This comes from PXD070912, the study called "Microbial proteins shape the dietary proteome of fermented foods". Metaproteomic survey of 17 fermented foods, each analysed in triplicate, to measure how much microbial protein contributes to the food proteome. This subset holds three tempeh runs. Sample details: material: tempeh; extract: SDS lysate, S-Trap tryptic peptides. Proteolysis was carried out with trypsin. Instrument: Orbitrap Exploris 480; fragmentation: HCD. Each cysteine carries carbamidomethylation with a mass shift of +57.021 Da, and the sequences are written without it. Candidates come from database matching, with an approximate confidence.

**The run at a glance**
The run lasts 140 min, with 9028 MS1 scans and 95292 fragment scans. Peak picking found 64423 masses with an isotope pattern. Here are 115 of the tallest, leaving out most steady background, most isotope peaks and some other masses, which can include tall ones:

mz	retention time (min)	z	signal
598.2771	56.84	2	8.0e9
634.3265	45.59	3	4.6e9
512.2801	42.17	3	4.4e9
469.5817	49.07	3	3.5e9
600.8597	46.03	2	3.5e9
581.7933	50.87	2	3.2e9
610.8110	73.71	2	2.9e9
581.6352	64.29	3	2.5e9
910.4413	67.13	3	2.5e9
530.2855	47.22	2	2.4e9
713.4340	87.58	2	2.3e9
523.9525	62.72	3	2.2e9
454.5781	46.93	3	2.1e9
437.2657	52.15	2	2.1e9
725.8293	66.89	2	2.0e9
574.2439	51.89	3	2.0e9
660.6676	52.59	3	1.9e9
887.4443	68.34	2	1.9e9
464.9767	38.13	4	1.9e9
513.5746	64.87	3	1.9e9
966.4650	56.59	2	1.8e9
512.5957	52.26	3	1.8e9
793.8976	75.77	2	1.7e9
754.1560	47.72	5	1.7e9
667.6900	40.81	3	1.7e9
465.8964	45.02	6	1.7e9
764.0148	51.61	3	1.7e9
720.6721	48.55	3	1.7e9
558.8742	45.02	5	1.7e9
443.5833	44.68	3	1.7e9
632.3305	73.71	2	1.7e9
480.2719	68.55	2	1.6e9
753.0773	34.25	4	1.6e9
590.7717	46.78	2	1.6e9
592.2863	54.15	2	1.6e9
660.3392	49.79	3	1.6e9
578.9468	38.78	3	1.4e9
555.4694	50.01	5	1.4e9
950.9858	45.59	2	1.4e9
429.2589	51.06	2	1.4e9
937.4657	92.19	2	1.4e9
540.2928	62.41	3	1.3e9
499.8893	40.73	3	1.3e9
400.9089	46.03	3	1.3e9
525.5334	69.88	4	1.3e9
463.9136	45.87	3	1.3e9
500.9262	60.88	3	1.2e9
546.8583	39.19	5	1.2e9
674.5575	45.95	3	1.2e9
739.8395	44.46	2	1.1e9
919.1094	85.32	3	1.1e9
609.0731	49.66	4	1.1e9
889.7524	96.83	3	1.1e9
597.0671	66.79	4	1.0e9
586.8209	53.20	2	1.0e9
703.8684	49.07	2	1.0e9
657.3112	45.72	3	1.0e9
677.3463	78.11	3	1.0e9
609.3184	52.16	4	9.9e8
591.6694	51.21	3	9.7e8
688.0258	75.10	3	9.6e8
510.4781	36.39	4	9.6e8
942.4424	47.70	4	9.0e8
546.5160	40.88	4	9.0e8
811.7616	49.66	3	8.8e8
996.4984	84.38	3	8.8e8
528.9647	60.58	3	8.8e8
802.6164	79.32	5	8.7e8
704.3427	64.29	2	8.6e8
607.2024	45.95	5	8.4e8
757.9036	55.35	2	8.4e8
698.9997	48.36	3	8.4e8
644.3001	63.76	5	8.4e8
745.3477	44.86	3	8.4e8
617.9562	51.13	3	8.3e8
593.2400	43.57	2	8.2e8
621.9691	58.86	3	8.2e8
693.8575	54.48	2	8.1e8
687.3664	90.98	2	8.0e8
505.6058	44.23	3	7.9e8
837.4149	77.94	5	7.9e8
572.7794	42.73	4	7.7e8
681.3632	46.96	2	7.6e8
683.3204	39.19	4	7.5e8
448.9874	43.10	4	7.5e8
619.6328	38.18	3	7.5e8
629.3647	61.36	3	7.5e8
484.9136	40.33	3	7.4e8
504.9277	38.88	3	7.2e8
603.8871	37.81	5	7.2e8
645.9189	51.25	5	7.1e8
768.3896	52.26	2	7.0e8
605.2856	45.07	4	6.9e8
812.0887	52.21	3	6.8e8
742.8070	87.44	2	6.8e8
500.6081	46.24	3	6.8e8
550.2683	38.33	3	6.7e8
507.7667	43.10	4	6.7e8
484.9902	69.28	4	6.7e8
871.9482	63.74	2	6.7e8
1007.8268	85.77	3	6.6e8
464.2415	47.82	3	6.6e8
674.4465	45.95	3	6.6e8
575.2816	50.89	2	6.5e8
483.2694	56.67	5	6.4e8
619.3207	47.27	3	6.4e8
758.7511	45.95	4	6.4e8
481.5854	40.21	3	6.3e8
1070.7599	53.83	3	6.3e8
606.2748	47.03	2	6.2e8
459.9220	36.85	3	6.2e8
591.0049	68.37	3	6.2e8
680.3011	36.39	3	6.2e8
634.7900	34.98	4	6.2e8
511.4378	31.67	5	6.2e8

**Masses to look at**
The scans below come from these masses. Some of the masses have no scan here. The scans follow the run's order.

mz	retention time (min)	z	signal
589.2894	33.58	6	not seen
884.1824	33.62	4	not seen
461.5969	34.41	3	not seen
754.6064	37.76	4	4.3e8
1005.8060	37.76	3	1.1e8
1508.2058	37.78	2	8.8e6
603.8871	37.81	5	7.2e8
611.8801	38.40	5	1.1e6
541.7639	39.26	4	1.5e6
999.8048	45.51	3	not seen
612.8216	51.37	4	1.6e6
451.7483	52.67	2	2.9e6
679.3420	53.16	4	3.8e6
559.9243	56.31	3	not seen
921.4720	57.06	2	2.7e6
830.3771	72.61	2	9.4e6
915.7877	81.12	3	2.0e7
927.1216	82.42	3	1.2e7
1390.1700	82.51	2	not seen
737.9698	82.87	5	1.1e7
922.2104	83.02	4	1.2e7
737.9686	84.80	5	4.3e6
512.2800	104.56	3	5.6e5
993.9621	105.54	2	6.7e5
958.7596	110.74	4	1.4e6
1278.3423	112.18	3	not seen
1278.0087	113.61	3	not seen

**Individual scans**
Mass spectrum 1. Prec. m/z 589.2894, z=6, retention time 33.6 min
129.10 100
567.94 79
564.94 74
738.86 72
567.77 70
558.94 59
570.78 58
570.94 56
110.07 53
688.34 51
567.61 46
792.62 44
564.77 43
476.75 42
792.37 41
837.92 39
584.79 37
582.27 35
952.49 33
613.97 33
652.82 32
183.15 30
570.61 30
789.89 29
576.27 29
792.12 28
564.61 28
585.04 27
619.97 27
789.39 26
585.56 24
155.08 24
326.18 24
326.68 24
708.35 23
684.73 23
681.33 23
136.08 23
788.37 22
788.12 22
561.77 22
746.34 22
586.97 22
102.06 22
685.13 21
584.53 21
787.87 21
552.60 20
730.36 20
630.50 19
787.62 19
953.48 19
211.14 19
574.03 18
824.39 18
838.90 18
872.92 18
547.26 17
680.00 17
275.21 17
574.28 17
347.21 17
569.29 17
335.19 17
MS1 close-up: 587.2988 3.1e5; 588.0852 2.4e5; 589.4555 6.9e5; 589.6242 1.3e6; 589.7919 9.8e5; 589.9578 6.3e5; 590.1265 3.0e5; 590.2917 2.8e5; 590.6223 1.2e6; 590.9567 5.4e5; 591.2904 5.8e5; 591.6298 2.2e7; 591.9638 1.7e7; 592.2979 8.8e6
Peak identities:
  275.21 y2+
  335.19 y5++
  952.49 y8+
  476.75 y8++
  652.82 y11++
  688.34 y12++
  738.86 y13++
  789.39 y14++
  837.92 y15++
  558.94 y15+++
  211.14 b2+
  569.29 b12++
  792.37 b16++
  129.10 y1-H2O+
  326.18 y5-H2O++
  326.68 y5-NH3++
  730.36 y13-NH3++
  183.15 a2+
  102.06 Imm-E
  110.07 Imm-H
  789.89 y14++ isotope
Hits:
1) LPGVGGGNNNKEHAHTTTAPTTATNHPADQHEKK	90%

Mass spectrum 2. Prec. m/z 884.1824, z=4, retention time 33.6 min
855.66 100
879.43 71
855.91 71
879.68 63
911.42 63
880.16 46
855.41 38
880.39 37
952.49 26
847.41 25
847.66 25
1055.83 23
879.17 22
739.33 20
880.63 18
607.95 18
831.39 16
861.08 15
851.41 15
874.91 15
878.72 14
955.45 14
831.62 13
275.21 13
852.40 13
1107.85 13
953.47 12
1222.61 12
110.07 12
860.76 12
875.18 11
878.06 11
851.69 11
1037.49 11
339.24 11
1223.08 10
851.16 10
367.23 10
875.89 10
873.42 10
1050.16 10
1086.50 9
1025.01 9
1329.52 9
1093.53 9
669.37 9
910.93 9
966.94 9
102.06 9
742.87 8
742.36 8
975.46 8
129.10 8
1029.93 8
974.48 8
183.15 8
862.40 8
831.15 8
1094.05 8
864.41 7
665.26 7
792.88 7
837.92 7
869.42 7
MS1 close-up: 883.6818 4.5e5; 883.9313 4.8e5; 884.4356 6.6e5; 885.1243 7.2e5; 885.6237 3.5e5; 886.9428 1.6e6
Peak identities:
  275.21 y2+
  669.37 y5+
  952.49 y8+
  837.92 y15++
  873.42 y16++
  974.48 y18++
  1025.01 y19++
  1093.53 y20++
  1055.83 y30+++
  1107.85 y32+++
  831.15 y32++++
  855.41 y33++++
  367.23 b4+
  742.36 b15++
  792.88 b16++
  1086.50 b32+++
  129.10 y1-H2O+
  183.15 a2+
  339.24 a4+
  879.17 p-H2O++++
  879.43 p-NH3++++
  102.06 Imm-E
  110.07 Imm-H
  742.87 b15++ isotope
  831.39 y32++++ isotope
  855.66 y33++++ isotope
  855.91 y33++++ 2nd isotope
  879.68 p-NH3++++ isotope
Hits:
1) LPGVGGGNN(+0.98)NKEHAHTTTAPTTATNHPADQHEKK as its M+2 isotope	30%
2) LPGVGGGN(+0.98)NNKEHAHTTTAPTTATNHPADQHEKK as its M+2 isotope	30%
3) LPGVGGGNNN(+0.98)KEHAHTTTAPTTATNHPADQHEKK as its M+2 isotope	30%

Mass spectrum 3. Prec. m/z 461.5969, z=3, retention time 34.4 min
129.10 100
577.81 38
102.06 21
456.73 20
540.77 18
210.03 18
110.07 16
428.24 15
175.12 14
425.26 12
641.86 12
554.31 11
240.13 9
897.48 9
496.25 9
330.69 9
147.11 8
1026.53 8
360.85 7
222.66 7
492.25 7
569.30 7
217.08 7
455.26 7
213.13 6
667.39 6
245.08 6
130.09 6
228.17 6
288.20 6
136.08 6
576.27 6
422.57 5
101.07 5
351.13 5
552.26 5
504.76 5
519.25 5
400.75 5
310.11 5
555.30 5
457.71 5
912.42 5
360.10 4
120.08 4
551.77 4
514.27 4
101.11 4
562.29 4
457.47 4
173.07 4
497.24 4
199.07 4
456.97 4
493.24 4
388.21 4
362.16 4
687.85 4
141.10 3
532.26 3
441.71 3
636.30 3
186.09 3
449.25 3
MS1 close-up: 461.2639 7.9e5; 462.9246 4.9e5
Peak identities:
  175.12 y1+
  288.20 y2+
  425.26 y3+
  213.13 y3++
  554.31 y4+
  667.39 y5+
  897.48 y7+
  449.25 y7++
  1026.53 y8+
  577.81 y9++
  641.86 y10++
  428.24 y10+++
  228.17 b2+
  504.76 y8-H2O++
  569.30 y9-NH3++
  455.26 p-H2O+++
  101.11 Imm-K
  102.06 Imm-E
  110.07 Imm-H
Hits:
1) VKKETELEHLR as its M+1 isotope	90%

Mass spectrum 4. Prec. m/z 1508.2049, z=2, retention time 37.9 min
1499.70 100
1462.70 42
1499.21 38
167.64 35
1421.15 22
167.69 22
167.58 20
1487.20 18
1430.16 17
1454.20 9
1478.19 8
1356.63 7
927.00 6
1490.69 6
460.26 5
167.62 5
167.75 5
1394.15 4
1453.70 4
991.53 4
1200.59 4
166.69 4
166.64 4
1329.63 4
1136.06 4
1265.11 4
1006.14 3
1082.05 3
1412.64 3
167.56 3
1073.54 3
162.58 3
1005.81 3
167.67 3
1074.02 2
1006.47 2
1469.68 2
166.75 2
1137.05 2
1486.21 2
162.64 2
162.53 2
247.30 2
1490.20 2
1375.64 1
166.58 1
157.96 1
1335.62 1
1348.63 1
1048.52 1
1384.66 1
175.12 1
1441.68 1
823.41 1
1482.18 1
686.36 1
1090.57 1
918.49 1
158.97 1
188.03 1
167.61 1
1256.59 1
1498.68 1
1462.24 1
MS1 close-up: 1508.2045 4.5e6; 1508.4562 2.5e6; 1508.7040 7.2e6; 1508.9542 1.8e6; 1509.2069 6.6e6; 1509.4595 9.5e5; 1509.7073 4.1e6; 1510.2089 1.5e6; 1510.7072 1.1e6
Peak identities:
  175.12 y1+
  460.26 y3+
  686.36 y5+
  823.41 y6+
  1048.52 y8+
  927.00 y15++
  991.53 y16++
  1136.06 y18++
  1200.59 y19++
  1265.11 y20++
  1329.63 y21++
  1394.15 y22++
  1356.63 b22++
  1421.15 b23++
  918.49 y15-NH3++
  1256.59 y20-NH3++
  1412.64 b23-NH3++
  1499.21 p-H2O++
  1499.70 p-NH3++
Hits:
1) VEEEEECEEGQIPRPRPQHPERER	99%

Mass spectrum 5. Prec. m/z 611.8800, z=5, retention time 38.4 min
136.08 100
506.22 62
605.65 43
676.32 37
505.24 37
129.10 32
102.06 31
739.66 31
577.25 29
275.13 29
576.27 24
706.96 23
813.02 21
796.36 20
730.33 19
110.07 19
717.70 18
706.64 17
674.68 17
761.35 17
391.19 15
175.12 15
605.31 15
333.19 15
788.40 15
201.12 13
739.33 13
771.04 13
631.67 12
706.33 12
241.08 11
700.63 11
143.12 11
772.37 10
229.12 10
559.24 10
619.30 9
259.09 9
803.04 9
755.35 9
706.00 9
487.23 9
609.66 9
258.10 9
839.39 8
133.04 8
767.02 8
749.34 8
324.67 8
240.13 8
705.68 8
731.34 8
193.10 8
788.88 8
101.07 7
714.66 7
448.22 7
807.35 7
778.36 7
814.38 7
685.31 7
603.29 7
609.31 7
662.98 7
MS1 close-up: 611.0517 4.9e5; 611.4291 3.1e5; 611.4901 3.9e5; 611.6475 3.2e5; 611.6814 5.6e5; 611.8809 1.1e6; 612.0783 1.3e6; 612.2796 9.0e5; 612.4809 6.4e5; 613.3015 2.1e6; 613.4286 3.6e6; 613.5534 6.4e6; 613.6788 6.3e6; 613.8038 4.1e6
Peak identities:
  175.12 y1+
  391.19 y3+
  506.22 y4+
  619.30 y5+
  676.32 y6+
  839.39 y7+
  803.04 y21+++
  275.13 b2+
  739.33 b21+++
  487.23 int DTNR
  110.07 Imm-H
  136.08 Imm-Y
Hits:
1) HHGTTGGYNDDTNRHHGTTGVYGIDTDR as its M+1 isotope	85%

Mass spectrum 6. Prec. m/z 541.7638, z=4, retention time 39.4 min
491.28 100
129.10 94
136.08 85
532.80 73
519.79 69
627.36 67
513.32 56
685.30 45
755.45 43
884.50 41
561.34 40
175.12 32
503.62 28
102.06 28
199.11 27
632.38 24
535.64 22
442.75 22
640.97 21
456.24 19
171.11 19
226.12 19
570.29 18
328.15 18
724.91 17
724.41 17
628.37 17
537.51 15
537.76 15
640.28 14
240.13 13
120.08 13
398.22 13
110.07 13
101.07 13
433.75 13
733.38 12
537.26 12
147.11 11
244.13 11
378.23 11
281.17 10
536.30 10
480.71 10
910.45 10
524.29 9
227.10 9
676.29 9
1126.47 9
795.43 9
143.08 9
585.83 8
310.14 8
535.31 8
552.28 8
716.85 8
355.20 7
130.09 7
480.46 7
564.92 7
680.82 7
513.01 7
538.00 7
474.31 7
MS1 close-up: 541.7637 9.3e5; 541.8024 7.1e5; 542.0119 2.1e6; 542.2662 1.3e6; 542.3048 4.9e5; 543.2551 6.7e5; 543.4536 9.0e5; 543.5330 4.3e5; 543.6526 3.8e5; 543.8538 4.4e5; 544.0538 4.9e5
Peak identities:
  147.11 y1+
  474.31 y4+
  561.34 y5+
  281.17 y5++
  632.38 y6+
  795.43 y7+
  398.22 y7++
  910.45 y8+
  680.82 y12++
  640.97 y17+++
  513.01 y18++++
  244.13 b2+
  685.30 b12++
  129.10 y1-H2O+
  130.09 y1-NH3+
  226.12 b2-H2O+
  227.10 b2-NH3+
  328.15 b3-NH3+
  676.29 b12-H2O++
  537.26 p-H2O++++
  537.51 p-NH3++++
  101.07 Imm-Q
  102.06 Imm-E
  136.08 Imm-Y
  537.76 p-NH3++++ isotope
Hits:
1) DKTMEKAGEYTDYASQKAK	90%

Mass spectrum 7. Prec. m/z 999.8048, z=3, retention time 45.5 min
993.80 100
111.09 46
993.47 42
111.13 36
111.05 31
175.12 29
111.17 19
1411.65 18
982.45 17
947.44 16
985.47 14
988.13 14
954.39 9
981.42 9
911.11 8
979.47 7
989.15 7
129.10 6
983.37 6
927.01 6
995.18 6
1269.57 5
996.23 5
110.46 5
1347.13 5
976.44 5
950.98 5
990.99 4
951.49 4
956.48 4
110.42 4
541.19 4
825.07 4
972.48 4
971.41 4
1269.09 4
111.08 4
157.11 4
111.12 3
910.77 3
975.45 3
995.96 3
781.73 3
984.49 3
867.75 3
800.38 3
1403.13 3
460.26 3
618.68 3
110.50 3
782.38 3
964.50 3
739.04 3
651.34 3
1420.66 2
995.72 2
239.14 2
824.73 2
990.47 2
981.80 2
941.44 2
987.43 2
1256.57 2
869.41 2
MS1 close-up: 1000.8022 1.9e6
Peak identities: no assignments
Hits: none found

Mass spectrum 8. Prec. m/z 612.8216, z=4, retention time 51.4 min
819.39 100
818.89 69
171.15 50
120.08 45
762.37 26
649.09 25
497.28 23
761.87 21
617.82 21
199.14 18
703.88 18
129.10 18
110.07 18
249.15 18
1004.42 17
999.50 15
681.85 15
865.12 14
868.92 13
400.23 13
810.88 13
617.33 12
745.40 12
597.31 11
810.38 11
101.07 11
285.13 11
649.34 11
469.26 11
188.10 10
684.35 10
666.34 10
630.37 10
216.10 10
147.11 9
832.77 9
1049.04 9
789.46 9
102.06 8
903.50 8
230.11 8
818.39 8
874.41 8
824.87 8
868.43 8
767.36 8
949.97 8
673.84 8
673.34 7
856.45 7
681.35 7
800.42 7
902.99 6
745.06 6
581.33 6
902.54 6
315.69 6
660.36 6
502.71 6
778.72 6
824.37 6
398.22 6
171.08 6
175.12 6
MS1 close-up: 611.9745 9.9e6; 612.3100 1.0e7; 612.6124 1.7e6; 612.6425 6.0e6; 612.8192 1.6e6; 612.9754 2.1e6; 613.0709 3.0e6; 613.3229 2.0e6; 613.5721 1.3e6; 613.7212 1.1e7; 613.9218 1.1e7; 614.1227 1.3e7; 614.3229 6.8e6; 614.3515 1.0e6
Peak identities:
  147.11 y1+
  902.54 y9+
  581.33 y12++
  660.36 y14++
  703.88 y15++
  902.99 y19++
  745.06 y23+++
  216.10 b2+
  129.10 y1-H2O+
  810.38 b8-H2O+
  188.10 a2+
  102.06 Imm-E
  745.40 y23+++ isotope
  903.50 y19++ isotope
Hits:
1) NTGNEKPSTISSATSAIADKAVSAK	90%

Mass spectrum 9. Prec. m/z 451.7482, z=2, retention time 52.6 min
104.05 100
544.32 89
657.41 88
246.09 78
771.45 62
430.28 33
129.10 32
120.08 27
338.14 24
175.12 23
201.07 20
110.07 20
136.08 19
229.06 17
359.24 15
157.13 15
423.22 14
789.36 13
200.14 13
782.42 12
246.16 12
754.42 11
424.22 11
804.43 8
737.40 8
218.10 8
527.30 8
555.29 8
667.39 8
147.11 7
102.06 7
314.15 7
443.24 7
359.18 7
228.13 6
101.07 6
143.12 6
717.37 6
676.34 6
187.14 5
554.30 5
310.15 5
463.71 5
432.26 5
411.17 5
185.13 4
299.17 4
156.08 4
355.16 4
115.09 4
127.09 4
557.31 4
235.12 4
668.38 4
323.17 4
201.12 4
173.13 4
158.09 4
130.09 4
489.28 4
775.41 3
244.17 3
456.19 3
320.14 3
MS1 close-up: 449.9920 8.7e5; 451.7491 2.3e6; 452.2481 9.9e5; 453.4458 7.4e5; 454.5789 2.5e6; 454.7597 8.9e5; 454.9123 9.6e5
Peak identities:
  175.12 y1+
  246.16 y2+
  359.24 y3+
  430.28 y4+
  544.32 y5+
  657.41 y6+
  771.45 y7+
  246.09 b2+
  359.18 b3+
  158.09 y1-NH3+
  754.42 y7-NH3+
  229.06 b2-NH3+
  456.19 b4-NH3+
  218.10 a2+
  443.24 p-NH3++
  157.13 int AL-CO
  185.13 int AL
  200.14 int NI-CO
  228.13 int NI
  299.17 int INA
  104.05 Imm-M
Hits:
1) MNINALAR	99%

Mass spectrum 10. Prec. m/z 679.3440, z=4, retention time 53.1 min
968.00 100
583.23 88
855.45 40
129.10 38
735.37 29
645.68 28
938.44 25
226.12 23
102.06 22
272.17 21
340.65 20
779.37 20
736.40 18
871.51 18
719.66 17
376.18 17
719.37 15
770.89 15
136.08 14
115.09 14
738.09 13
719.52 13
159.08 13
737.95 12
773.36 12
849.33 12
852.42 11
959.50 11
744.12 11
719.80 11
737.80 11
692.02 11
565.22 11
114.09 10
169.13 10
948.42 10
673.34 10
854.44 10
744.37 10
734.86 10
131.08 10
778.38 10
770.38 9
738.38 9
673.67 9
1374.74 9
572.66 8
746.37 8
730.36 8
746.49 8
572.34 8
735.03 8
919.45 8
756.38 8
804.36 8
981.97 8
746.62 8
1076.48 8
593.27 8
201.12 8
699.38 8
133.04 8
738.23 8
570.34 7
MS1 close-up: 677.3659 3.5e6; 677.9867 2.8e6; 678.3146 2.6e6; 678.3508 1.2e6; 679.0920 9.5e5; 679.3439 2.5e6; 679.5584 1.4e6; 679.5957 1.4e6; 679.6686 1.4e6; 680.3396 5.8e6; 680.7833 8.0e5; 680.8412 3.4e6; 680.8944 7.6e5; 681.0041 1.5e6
Peak identities:
  871.51 y8+
  1374.74 y12+
  855.45 y15++
  968.00 y17++
  645.68 y17+++
  583.23 b5+
  340.65 b6++
  129.10 y1-H2O+
  959.50 y17-NH3++
  565.22 b5-H2O+
  102.06 a1+
  136.08 Imm-Y
Hits:
1) EHAMNPVPQFTSPDYKPSNKLQGK as its M+1 isotope	90%

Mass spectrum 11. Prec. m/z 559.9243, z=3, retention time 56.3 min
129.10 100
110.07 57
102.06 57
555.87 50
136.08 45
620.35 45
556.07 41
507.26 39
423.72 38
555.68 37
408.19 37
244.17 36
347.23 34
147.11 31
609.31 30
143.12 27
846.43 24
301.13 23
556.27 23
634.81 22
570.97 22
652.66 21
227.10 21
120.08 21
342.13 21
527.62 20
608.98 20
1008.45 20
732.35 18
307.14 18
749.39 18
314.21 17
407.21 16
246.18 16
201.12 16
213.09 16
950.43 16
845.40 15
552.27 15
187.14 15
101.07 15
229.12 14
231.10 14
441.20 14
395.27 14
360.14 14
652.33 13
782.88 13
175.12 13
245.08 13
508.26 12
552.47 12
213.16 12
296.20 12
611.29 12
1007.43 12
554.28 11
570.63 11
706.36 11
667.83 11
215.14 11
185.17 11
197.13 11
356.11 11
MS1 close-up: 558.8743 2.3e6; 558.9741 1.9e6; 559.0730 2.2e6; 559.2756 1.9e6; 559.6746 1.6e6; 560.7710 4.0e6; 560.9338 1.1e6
Peak identities:
  147.11 y1+
  307.14 y2+
  408.19 y3+
  507.26 y4+
  620.35 y5+
  749.39 y6+
  846.43 y7+
  423.72 y7++
  231.10 b2+
  360.14 b3+
  129.10 y1-H2O+
  213.09 b2-H2O+
  342.13 b3-H2O+
  441.20 b4-H2O+
  102.06 a1+
  296.20 int LVT-H2O
  314.21 int LVT
Hits:
1) ETEVEEDPELVTCK	99%

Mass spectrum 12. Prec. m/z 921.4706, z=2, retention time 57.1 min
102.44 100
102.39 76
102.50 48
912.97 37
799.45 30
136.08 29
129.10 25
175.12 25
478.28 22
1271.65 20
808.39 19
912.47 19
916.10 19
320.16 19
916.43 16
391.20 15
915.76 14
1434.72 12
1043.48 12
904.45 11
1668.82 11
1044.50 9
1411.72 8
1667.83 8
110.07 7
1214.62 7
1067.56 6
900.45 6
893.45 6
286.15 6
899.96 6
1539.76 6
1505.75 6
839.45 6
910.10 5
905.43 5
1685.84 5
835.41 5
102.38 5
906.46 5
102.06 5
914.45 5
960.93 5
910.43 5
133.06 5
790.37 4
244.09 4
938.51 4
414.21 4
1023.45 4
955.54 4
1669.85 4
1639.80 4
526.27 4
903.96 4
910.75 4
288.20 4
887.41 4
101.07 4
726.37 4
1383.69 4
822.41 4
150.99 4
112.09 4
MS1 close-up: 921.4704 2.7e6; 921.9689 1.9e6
Peak identities: no assignments
Hits: none found

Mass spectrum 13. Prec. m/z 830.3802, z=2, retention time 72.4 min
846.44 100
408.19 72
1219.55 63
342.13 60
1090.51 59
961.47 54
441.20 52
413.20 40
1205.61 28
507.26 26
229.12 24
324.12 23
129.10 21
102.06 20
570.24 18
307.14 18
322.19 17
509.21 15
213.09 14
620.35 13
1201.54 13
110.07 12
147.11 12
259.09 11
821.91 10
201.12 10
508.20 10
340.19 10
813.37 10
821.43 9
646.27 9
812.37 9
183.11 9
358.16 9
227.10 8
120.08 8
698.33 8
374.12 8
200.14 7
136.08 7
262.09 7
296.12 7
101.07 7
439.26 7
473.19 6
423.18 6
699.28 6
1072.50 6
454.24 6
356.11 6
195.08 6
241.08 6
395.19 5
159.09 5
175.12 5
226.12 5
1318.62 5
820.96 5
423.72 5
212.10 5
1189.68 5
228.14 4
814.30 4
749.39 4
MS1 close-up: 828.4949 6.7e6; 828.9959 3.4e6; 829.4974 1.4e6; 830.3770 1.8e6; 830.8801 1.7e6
Compared with scan 11, the neutral mass is about 18.01 Da lighter. Recurring here: that scan's y1+, y2+, y3+, y4+, y5+, y6+, y7+ and y7++. Moved by the same mass: scan 11's b2+ to 213.09, b3+ to 342.13.
Peak identities:
  147.11 y1+
  307.14 y2+
  408.19 y3+
  507.26 y4+
  620.35 y5+
  749.39 y6+
  846.44 y7+
  423.72 y7++
  961.47 y8+
  1090.51 y9+
  1219.55 y10+
  1318.62 y11+
  213.09 b2+
  342.13 b3+
  441.20 b4+
  570.24 b5+
  699.28 b6+
  129.10 y1-H2O+
  1072.50 y9-H2O+
  1201.54 y10-H2O+
  195.08 b2-H2O+
  324.12 b3-H2O+
  423.18 b4-H2O+
  102.06 a1+
  413.20 a4+
  183.11 int VT-H2O
  201.12 int VT
  227.10 int PE
  229.12 int EV
  241.08 int EE-H2O
  259.09 int EE
  262.09 int TC
  356.11 int EED-H2O
  358.16 int EVE
  374.12 int EED
  439.26 int PELV
  473.19 int VEED
Hits:
1) ET(-18.01)EVEEDPELVTCK	65%
2) E(-18.01)TEVEEDPELVTCK	25%
The fragments leave the site open.

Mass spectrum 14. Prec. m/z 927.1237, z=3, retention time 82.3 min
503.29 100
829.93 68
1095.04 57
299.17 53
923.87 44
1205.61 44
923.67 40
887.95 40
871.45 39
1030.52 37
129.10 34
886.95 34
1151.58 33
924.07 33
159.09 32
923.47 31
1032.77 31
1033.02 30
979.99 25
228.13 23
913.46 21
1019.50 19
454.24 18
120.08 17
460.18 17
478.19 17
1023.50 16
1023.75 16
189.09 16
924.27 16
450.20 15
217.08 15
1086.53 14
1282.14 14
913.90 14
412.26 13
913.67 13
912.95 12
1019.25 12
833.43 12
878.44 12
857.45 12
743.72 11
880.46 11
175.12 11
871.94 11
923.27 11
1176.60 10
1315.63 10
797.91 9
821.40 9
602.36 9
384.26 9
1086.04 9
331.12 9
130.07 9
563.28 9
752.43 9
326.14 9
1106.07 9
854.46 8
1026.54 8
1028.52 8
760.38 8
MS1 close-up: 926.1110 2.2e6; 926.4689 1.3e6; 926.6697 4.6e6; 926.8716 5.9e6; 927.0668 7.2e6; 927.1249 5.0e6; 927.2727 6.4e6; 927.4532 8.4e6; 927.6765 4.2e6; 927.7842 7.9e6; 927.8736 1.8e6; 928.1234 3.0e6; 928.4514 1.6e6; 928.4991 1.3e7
Peak identities:
  175.12 y1+
  602.36 y6+
  833.43 y8+
  1205.61 y11+
  829.93 y15++
  886.95 y16++
  979.99 y17++
  1030.52 y18++
  1095.04 y19++
  1151.58 y20++
  1282.14 y23++
  217.08 b2+
  331.12 b4+
  478.19 b5+
  878.44 y16-NH3++
  1086.04 y19-H2O++
  1086.53 y19-NH3++
  460.18 b5-H2O+
  189.09 a2+
  450.20 a5+
  228.13 int AGV
  299.17 int AGVA
  326.14 int NPN
  454.24 int PNNK
  120.08 Imm-F
  159.09 Imm-W
Hits:
1) SEGGFIETWNPNNKPFQCAGVALSR	85%

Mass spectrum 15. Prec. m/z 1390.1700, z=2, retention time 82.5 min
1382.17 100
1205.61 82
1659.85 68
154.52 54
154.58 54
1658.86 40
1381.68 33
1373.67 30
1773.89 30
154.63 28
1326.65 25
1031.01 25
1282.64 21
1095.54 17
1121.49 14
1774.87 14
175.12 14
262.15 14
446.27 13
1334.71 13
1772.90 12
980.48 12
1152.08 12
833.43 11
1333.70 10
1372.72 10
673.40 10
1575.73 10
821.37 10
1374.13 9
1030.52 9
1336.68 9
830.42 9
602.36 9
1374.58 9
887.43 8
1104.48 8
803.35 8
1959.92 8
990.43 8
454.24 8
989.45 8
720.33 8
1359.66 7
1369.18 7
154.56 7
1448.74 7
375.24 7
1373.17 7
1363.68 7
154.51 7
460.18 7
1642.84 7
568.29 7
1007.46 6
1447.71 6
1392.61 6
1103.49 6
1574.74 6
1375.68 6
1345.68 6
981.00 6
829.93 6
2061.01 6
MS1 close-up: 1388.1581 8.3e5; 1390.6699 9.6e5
Same neutral mass as scan 14, in a different charge state and at about the same time. Shared peaks include that scan's y1+, y6+, y8+, y11+, y15++ and y18++.
Peak identities:
  175.12 y1+
  262.15 y2+
  375.24 y3+
  446.27 y4+
  602.36 y6+
  673.40 y7+
  833.43 y8+
  1205.61 y11+
  1333.70 y12+
  1658.86 y15+
  829.93 y15++
  1772.90 y16+
  1030.52 y18++
  720.33 b7+
  821.37 b8+
  1007.46 b9+
  1121.49 b10+
  1574.74 b14+
  460.18 b5-H2O+
  803.35 b8-H2O+
  989.45 b9-H2O+
  1103.49 b10-H2O+
  1104.48 b10-NH3+
  1381.68 p-NH3++
  454.24 int PNNK
  830.42 y15++ isotope
  1575.73 b14+ isotope
Hits:
1) SEGGFIETWNPNNKPFQCAGVALSR	99%

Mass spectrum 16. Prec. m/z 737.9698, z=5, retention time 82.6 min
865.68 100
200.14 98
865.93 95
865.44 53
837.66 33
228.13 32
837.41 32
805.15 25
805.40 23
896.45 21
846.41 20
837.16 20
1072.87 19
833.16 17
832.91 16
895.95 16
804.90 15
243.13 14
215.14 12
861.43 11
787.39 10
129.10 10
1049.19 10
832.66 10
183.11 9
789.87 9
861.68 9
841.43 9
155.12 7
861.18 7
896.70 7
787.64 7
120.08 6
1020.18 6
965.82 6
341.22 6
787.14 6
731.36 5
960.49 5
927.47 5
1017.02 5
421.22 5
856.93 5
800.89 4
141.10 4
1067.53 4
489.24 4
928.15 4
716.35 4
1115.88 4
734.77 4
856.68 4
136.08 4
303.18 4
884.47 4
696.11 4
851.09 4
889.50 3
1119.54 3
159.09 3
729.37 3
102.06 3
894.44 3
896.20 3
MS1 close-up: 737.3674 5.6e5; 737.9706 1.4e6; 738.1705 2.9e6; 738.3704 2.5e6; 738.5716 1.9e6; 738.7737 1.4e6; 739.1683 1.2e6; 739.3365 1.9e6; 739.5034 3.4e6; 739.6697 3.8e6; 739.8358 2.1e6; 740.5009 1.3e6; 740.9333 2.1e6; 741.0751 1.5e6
Peak identities:
  303.18 y2+
  489.24 y4+
  789.87 y13++
  846.41 y14++
  895.95 y15++
  1017.02 y17++
  851.09 y21+++
  927.47 y23+++
  965.82 y24+++
  1020.18 y25+++
  1049.19 y26+++
  1072.87 y27+++
  1115.88 y28+++
  228.13 b2+
  341.22 b3+
  837.41 y14-H2O++
  200.14 a2+
  102.06 Imm-E
  120.08 Imm-F
  136.08 Imm-Y
  896.45 y15++ isotope
Hits:
1) NILEASYDTKFEEINKVLFSREEGQQQGEQR	90%

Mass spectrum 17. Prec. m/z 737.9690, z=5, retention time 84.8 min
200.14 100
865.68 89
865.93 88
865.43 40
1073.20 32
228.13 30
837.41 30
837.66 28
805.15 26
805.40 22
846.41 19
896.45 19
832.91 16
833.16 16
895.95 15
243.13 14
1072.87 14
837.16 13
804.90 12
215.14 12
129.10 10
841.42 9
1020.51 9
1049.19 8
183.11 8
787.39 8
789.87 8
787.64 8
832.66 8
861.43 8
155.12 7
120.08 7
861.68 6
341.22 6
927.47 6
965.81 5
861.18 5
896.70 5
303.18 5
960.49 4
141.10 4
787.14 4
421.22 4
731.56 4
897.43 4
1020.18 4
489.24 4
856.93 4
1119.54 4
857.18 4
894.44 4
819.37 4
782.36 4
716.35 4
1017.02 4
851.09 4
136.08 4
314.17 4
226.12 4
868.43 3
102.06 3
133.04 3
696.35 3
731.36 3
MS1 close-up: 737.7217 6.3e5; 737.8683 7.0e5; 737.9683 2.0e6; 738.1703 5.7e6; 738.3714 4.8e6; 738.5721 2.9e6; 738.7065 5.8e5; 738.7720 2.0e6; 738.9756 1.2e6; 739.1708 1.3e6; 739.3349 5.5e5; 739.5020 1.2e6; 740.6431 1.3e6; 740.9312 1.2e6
Same precursor as scan 16, but 2 min later. Shared peaks include that scan's y15++, y17++, y21+++, y23+++, y24+++, y25+++, y26+++ and y27+++.
Peak identities:
  303.18 y2+
  489.24 y4+
  789.87 y13++
  846.41 y14++
  895.95 y15++
  1017.02 y17++
  851.09 y21+++
  927.47 y23+++
  965.81 y24+++
  1020.18 y25+++
  1049.19 y26+++
  1072.87 y27+++
  228.13 b2+
  341.22 b3+
  837.41 y14-H2O++
  200.14 a2+
  314.17 int LEA
  102.06 Imm-E
  120.08 Imm-F
  136.08 Imm-Y
  896.45 y15++ isotope
  1020.51 y25+++ isotope
  1073.20 y27+++ isotope
Hits:
1) NILEASYDTKFEEINKVLFSREEGQQQGEQR	90%

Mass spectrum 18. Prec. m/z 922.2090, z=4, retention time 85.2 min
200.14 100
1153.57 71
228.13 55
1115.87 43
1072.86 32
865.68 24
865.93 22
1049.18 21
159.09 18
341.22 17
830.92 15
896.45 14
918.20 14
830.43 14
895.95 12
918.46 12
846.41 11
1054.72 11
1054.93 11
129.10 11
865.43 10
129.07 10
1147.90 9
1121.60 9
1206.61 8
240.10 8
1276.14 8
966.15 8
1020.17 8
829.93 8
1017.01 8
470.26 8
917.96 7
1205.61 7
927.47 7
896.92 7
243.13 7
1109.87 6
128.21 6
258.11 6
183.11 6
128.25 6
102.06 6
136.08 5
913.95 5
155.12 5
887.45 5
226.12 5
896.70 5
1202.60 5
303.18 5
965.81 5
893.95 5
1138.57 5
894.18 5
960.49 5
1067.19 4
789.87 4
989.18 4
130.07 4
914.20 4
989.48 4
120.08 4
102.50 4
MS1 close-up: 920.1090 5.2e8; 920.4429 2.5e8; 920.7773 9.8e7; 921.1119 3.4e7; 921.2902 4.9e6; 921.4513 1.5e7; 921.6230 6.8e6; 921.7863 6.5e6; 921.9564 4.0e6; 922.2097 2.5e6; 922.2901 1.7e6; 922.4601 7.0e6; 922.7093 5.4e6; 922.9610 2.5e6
Same neutral mass as scan 17, at another charge and at about the same time. Shared peaks include scan 17's y14++, y15++, y17++, y23+++, y24+++, y25+++, y26+++ and y27+++.
Peak identities:
  303.18 y2+
  789.87 y13++
  846.41 y14++
  895.95 y15++
  1017.01 y17++
  1202.60 y20++
  1276.14 y21++
  927.47 y23+++
  965.81 y24+++
  1020.17 y25+++
  1049.18 y26+++
  1072.86 y27+++
  1115.87 y28+++
  1153.57 y29+++
  865.43 y29++++
  228.13 b2+
  341.22 b3+
  470.26 b4+
  200.14 a2+
  917.96 p-NH3++++
  240.10 int EQ-H2O
  243.13 int LE
  258.11 int EQ
  102.06 Imm-E
  120.08 Imm-F
  136.08 Imm-Y
  865.68 y29++++ isotope
  865.93 y29++++ 2nd isotope
  896.45 y15++ isotope
  918.20 p-NH3++++ isotope
  918.46 p-NH3++++ 2nd isotope
Hits:
1) NILEASYDTKFEEINKVLFSREEGQQQGEQR	90%

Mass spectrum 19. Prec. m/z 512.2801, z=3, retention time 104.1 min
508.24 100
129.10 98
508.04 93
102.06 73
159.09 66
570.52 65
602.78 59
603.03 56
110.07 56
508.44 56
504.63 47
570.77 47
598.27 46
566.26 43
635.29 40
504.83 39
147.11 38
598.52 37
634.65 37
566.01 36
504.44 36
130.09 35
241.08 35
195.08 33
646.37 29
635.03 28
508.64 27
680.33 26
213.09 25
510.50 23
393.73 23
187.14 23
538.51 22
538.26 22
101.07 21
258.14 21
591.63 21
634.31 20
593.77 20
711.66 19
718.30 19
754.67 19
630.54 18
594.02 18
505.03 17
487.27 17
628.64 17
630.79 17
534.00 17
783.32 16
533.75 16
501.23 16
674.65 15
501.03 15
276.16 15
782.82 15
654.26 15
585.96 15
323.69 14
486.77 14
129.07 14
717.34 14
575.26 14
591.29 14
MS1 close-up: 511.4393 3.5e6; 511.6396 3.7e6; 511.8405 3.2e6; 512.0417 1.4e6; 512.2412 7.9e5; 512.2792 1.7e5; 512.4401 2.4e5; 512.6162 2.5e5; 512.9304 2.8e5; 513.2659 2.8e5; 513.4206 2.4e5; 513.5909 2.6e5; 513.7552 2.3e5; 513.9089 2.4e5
Peak identities: no assignments
Hits: unassigned

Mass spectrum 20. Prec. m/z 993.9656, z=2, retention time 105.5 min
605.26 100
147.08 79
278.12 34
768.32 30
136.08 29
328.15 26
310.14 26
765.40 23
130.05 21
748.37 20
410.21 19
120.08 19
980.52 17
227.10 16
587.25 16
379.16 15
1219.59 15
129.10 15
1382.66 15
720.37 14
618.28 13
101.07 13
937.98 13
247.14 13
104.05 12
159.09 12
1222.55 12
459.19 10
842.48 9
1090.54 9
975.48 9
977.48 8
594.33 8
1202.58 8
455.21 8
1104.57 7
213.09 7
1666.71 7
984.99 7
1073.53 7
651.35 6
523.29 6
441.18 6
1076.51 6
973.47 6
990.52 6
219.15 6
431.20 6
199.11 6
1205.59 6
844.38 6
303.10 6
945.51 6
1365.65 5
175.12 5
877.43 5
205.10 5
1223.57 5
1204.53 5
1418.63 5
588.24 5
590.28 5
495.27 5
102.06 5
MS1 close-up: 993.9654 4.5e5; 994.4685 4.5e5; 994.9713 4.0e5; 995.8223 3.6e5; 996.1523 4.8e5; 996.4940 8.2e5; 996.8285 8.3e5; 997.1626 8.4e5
Peak identities:
  147.08 y1+
  278.12 y2+
  379.16 y3+
  605.26 y5+
  768.32 y6+
  247.14 b2+
  410.21 b3+
  523.29 b4+
  594.33 b5+
  651.35 b6+
  765.40 b7+
  977.48 b9+
  1219.59 b11+
  1382.66 b12+
  130.05 y1-NH3+
  587.25 y5-H2O+
  588.24 y5-NH3+
  1204.53 y10-H2O+
  748.37 b7-NH3+
  1073.53 b10-NH3+
  1202.58 b11-NH3+
  1365.65 b12-NH3+
  219.15 a2+
  199.11 int PE-CO
  213.09 int PD
  227.10 int PE
  310.14 int PET-H2O
  328.15 int PET
  459.19 int PETM
  618.28 int PDIEY
  101.07 Imm-Q
  102.06 Imm-E
  104.05 Imm-M
  120.08 Imm-F
  136.08 Imm-Y
Hits:
1) VFYLAGNPDIEYPETMQ	99%

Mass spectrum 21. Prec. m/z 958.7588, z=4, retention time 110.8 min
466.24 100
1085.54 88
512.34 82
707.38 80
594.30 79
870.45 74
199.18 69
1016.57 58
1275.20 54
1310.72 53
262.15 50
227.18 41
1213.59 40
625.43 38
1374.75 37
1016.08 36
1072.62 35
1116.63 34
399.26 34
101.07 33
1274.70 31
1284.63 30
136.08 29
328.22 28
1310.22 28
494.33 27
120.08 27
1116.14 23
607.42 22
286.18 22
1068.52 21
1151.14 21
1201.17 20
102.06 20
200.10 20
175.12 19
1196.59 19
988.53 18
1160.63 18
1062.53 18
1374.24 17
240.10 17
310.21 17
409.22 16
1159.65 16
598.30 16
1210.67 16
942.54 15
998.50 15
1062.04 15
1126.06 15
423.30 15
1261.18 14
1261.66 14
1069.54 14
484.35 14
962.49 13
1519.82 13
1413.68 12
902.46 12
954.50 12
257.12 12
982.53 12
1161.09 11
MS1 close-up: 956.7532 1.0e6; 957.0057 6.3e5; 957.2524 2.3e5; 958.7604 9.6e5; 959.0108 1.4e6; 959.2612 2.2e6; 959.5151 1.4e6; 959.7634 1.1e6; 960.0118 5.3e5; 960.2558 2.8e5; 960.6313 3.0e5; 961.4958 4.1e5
Peak identities:
  175.12 y1+
  262.15 y2+
  409.22 y3+
  466.24 y4+
  594.30 y5+
  707.38 y6+
  870.45 y7+
  1085.54 y9+
  1213.59 y10+
  1284.63 y11+
  1413.68 y12+
  227.18 b2+
  328.22 b3+
  512.34 b5+
  625.43 b6+
  942.54 b17++
  1016.08 b18++
  1072.62 b19++
  1116.14 b20++
  1159.65 b21++
  1274.70 b23++
  1310.22 b24++
  1374.24 b25++
  1068.52 y9-NH3+
  598.30 y10-H2O++
  310.21 b3-H2O+
  423.30 b4-H2O+
  494.33 b5-H2O+
  607.42 b6-H2O+
  1151.14 b21-NH3++
  1201.17 b22-H2O++
  199.18 a2+
  484.35 a5+
  954.50 p-NH3++++
  200.10 int AQ
  257.12 int QQ
  286.18 int TLA
  399.26 int ITLA
  101.07 Imm-Q
  102.06 Imm-E
  120.08 Imm-F
  136.08 Imm-Y
  1016.57 b18++ isotope
  1275.20 b23++ isotope
  1310.72 b24++ isotope
  1374.75 b25++ isotope
Hits:
1) LITLAIPVNKPGRFESFFLSSTEAQQSYLQGFSR	98%

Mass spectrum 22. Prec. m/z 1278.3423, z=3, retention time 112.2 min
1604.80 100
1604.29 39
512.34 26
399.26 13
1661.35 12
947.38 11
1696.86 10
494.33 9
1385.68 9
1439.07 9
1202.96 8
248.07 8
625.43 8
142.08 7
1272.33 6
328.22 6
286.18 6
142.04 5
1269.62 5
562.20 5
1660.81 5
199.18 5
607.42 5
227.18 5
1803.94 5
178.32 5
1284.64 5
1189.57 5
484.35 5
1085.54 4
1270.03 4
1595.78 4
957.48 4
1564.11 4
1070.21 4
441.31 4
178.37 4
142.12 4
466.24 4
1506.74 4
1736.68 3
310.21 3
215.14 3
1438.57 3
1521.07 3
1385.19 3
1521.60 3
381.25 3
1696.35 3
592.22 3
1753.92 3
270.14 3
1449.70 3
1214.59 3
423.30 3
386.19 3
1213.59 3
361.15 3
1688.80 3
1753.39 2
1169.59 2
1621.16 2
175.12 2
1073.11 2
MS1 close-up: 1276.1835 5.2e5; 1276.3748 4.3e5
Peak identities:
  175.12 y1+
  466.24 y4+
  957.48 y8+
  1085.54 y9+
  1213.59 y10+
  1284.64 y11+
  1688.80 y15+
  1385.19 y24++
  1506.74 y26++
  1604.80 y28++
  1661.35 y29++
  1696.86 y30++
  1753.39 y31++
  1803.94 y32++
  227.18 b2+
  328.22 b3+
  441.31 b4+
  512.34 b5+
  625.43 b6+
  1073.11 b19++
  1595.78 y28-H2O++
  310.21 b3-H2O+
  423.30 b4-H2O+
  494.33 b5-H2O+
  607.42 b6-H2O+
  199.18 a2+
  484.35 a5+
  1272.33 p-H2O+++
  215.14 int IT
  286.18 int TLA
  381.25 int AIPV
  399.26 int ITLA
  1214.59 y10+ isotope
Hits:
1) LITLAIPVN(+0.98)KPGRFESFFLSSTEAQQSYLQGFSR	30%

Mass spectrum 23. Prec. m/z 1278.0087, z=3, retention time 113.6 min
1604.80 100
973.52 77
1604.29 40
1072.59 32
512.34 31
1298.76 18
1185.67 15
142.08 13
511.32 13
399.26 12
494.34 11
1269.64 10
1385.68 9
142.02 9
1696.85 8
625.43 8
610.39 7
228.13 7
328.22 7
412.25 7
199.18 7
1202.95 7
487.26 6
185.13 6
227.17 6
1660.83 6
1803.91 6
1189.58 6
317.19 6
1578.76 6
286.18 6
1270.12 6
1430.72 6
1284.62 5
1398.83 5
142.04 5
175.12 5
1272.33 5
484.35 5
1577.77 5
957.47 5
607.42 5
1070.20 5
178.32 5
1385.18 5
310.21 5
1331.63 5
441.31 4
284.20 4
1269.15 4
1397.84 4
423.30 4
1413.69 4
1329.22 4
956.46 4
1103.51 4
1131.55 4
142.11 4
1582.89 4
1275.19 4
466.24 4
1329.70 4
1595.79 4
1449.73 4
The same neutral mass as scan 21, in a different charge state, but 3 min later. The peaks in common include that scan's b2+, b3+, b5+, b6+, y1+, y4+, y11+ and y12+.
Peak identities:
  175.12 y1+
  466.24 y4+
  957.47 y8+
  1284.62 y11+
  1413.69 y12+
  1385.18 y24++
  1604.29 y28++
  1660.83 y29++
  227.17 b2+
  328.22 b3+
  441.31 b4+
  512.34 b5+
  625.43 b6+
  1595.79 y28-NH3++
  310.21 b3-H2O+
  423.30 b4-H2O+
  494.34 b5-H2O+
  607.42 b6-H2O+
  199.18 a2+
  484.35 a5+
  1272.33 p-NH3+++
  286.18 int TLA
  399.26 int ITLA
  1385.68 y24++ isotope
  1604.80 y28++ isotope
Hits:
1) LITLAIPVNKPGRFESFFLSSTEAQQSYLQGFSR	90%

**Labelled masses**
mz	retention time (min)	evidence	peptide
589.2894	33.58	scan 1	LPGVGGGNNNKEHAHTTTAPTTATNHPADQHEKK
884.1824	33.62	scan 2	LPGVGGGNN(+0.98)NKEHAHTTTAPTTATNHPADQHEKK as its M+2 isotope (uncertain)
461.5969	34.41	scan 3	VKKETELEHLR as its M+1 isotope
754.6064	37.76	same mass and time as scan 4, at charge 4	VEEEEECEEGQIPRPRPQHPERER
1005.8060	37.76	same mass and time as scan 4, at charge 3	VEEEEECEEGQIPRPRPQHPERER
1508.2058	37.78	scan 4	VEEEEECEEGQIPRPRPQHPERER
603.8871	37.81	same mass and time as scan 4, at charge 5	VEEEEECEEGQIPRPRPQHPERER
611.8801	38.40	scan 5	HHGTTGGYNDDTNRHHGTTGVYGIDTDR as its M+1 isotope
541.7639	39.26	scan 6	DKTMEKAGEYTDYASQKAK
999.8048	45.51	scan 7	unlabelled
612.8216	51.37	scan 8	NTGNEKPSTISSATSAIADKAVSAK
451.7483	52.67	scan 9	MNINALAR
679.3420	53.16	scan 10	EHAMNPVPQFTSPDYKPSNKLQGK as its M+1 isotope
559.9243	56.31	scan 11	ETEVEEDPELVTCK
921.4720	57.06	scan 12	unlabelled
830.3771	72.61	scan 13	ET(-18.01)EVEEDPELVTCK (site uncertain)
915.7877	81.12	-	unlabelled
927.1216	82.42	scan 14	SEGGFIETWNPNNKPFQCAGVALSR
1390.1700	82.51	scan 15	SEGGFIETWNPNNKPFQCAGVALSR
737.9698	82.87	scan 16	NILEASYDTKFEEINKVLFSREEGQQQGEQR
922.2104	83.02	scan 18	NILEASYDTKFEEINKVLFSREEGQQQGEQR
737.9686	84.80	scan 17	NILEASYDTKFEEINKVLFSREEGQQQGEQR
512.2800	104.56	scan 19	unlabelled
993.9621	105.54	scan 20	VFYLAGNPDIEYPETMQ
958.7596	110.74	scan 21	LITLAIPVNKPGRFESFFLSSTEAQQSYLQGFSR
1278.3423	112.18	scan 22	LITLAIPVN(+0.98)KPGRFESFFLSSTEAQQSYLQGFSR (only a guess)
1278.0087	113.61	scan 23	LITLAIPVNKPGRFESFFLSSTEAQQSYLQGFSR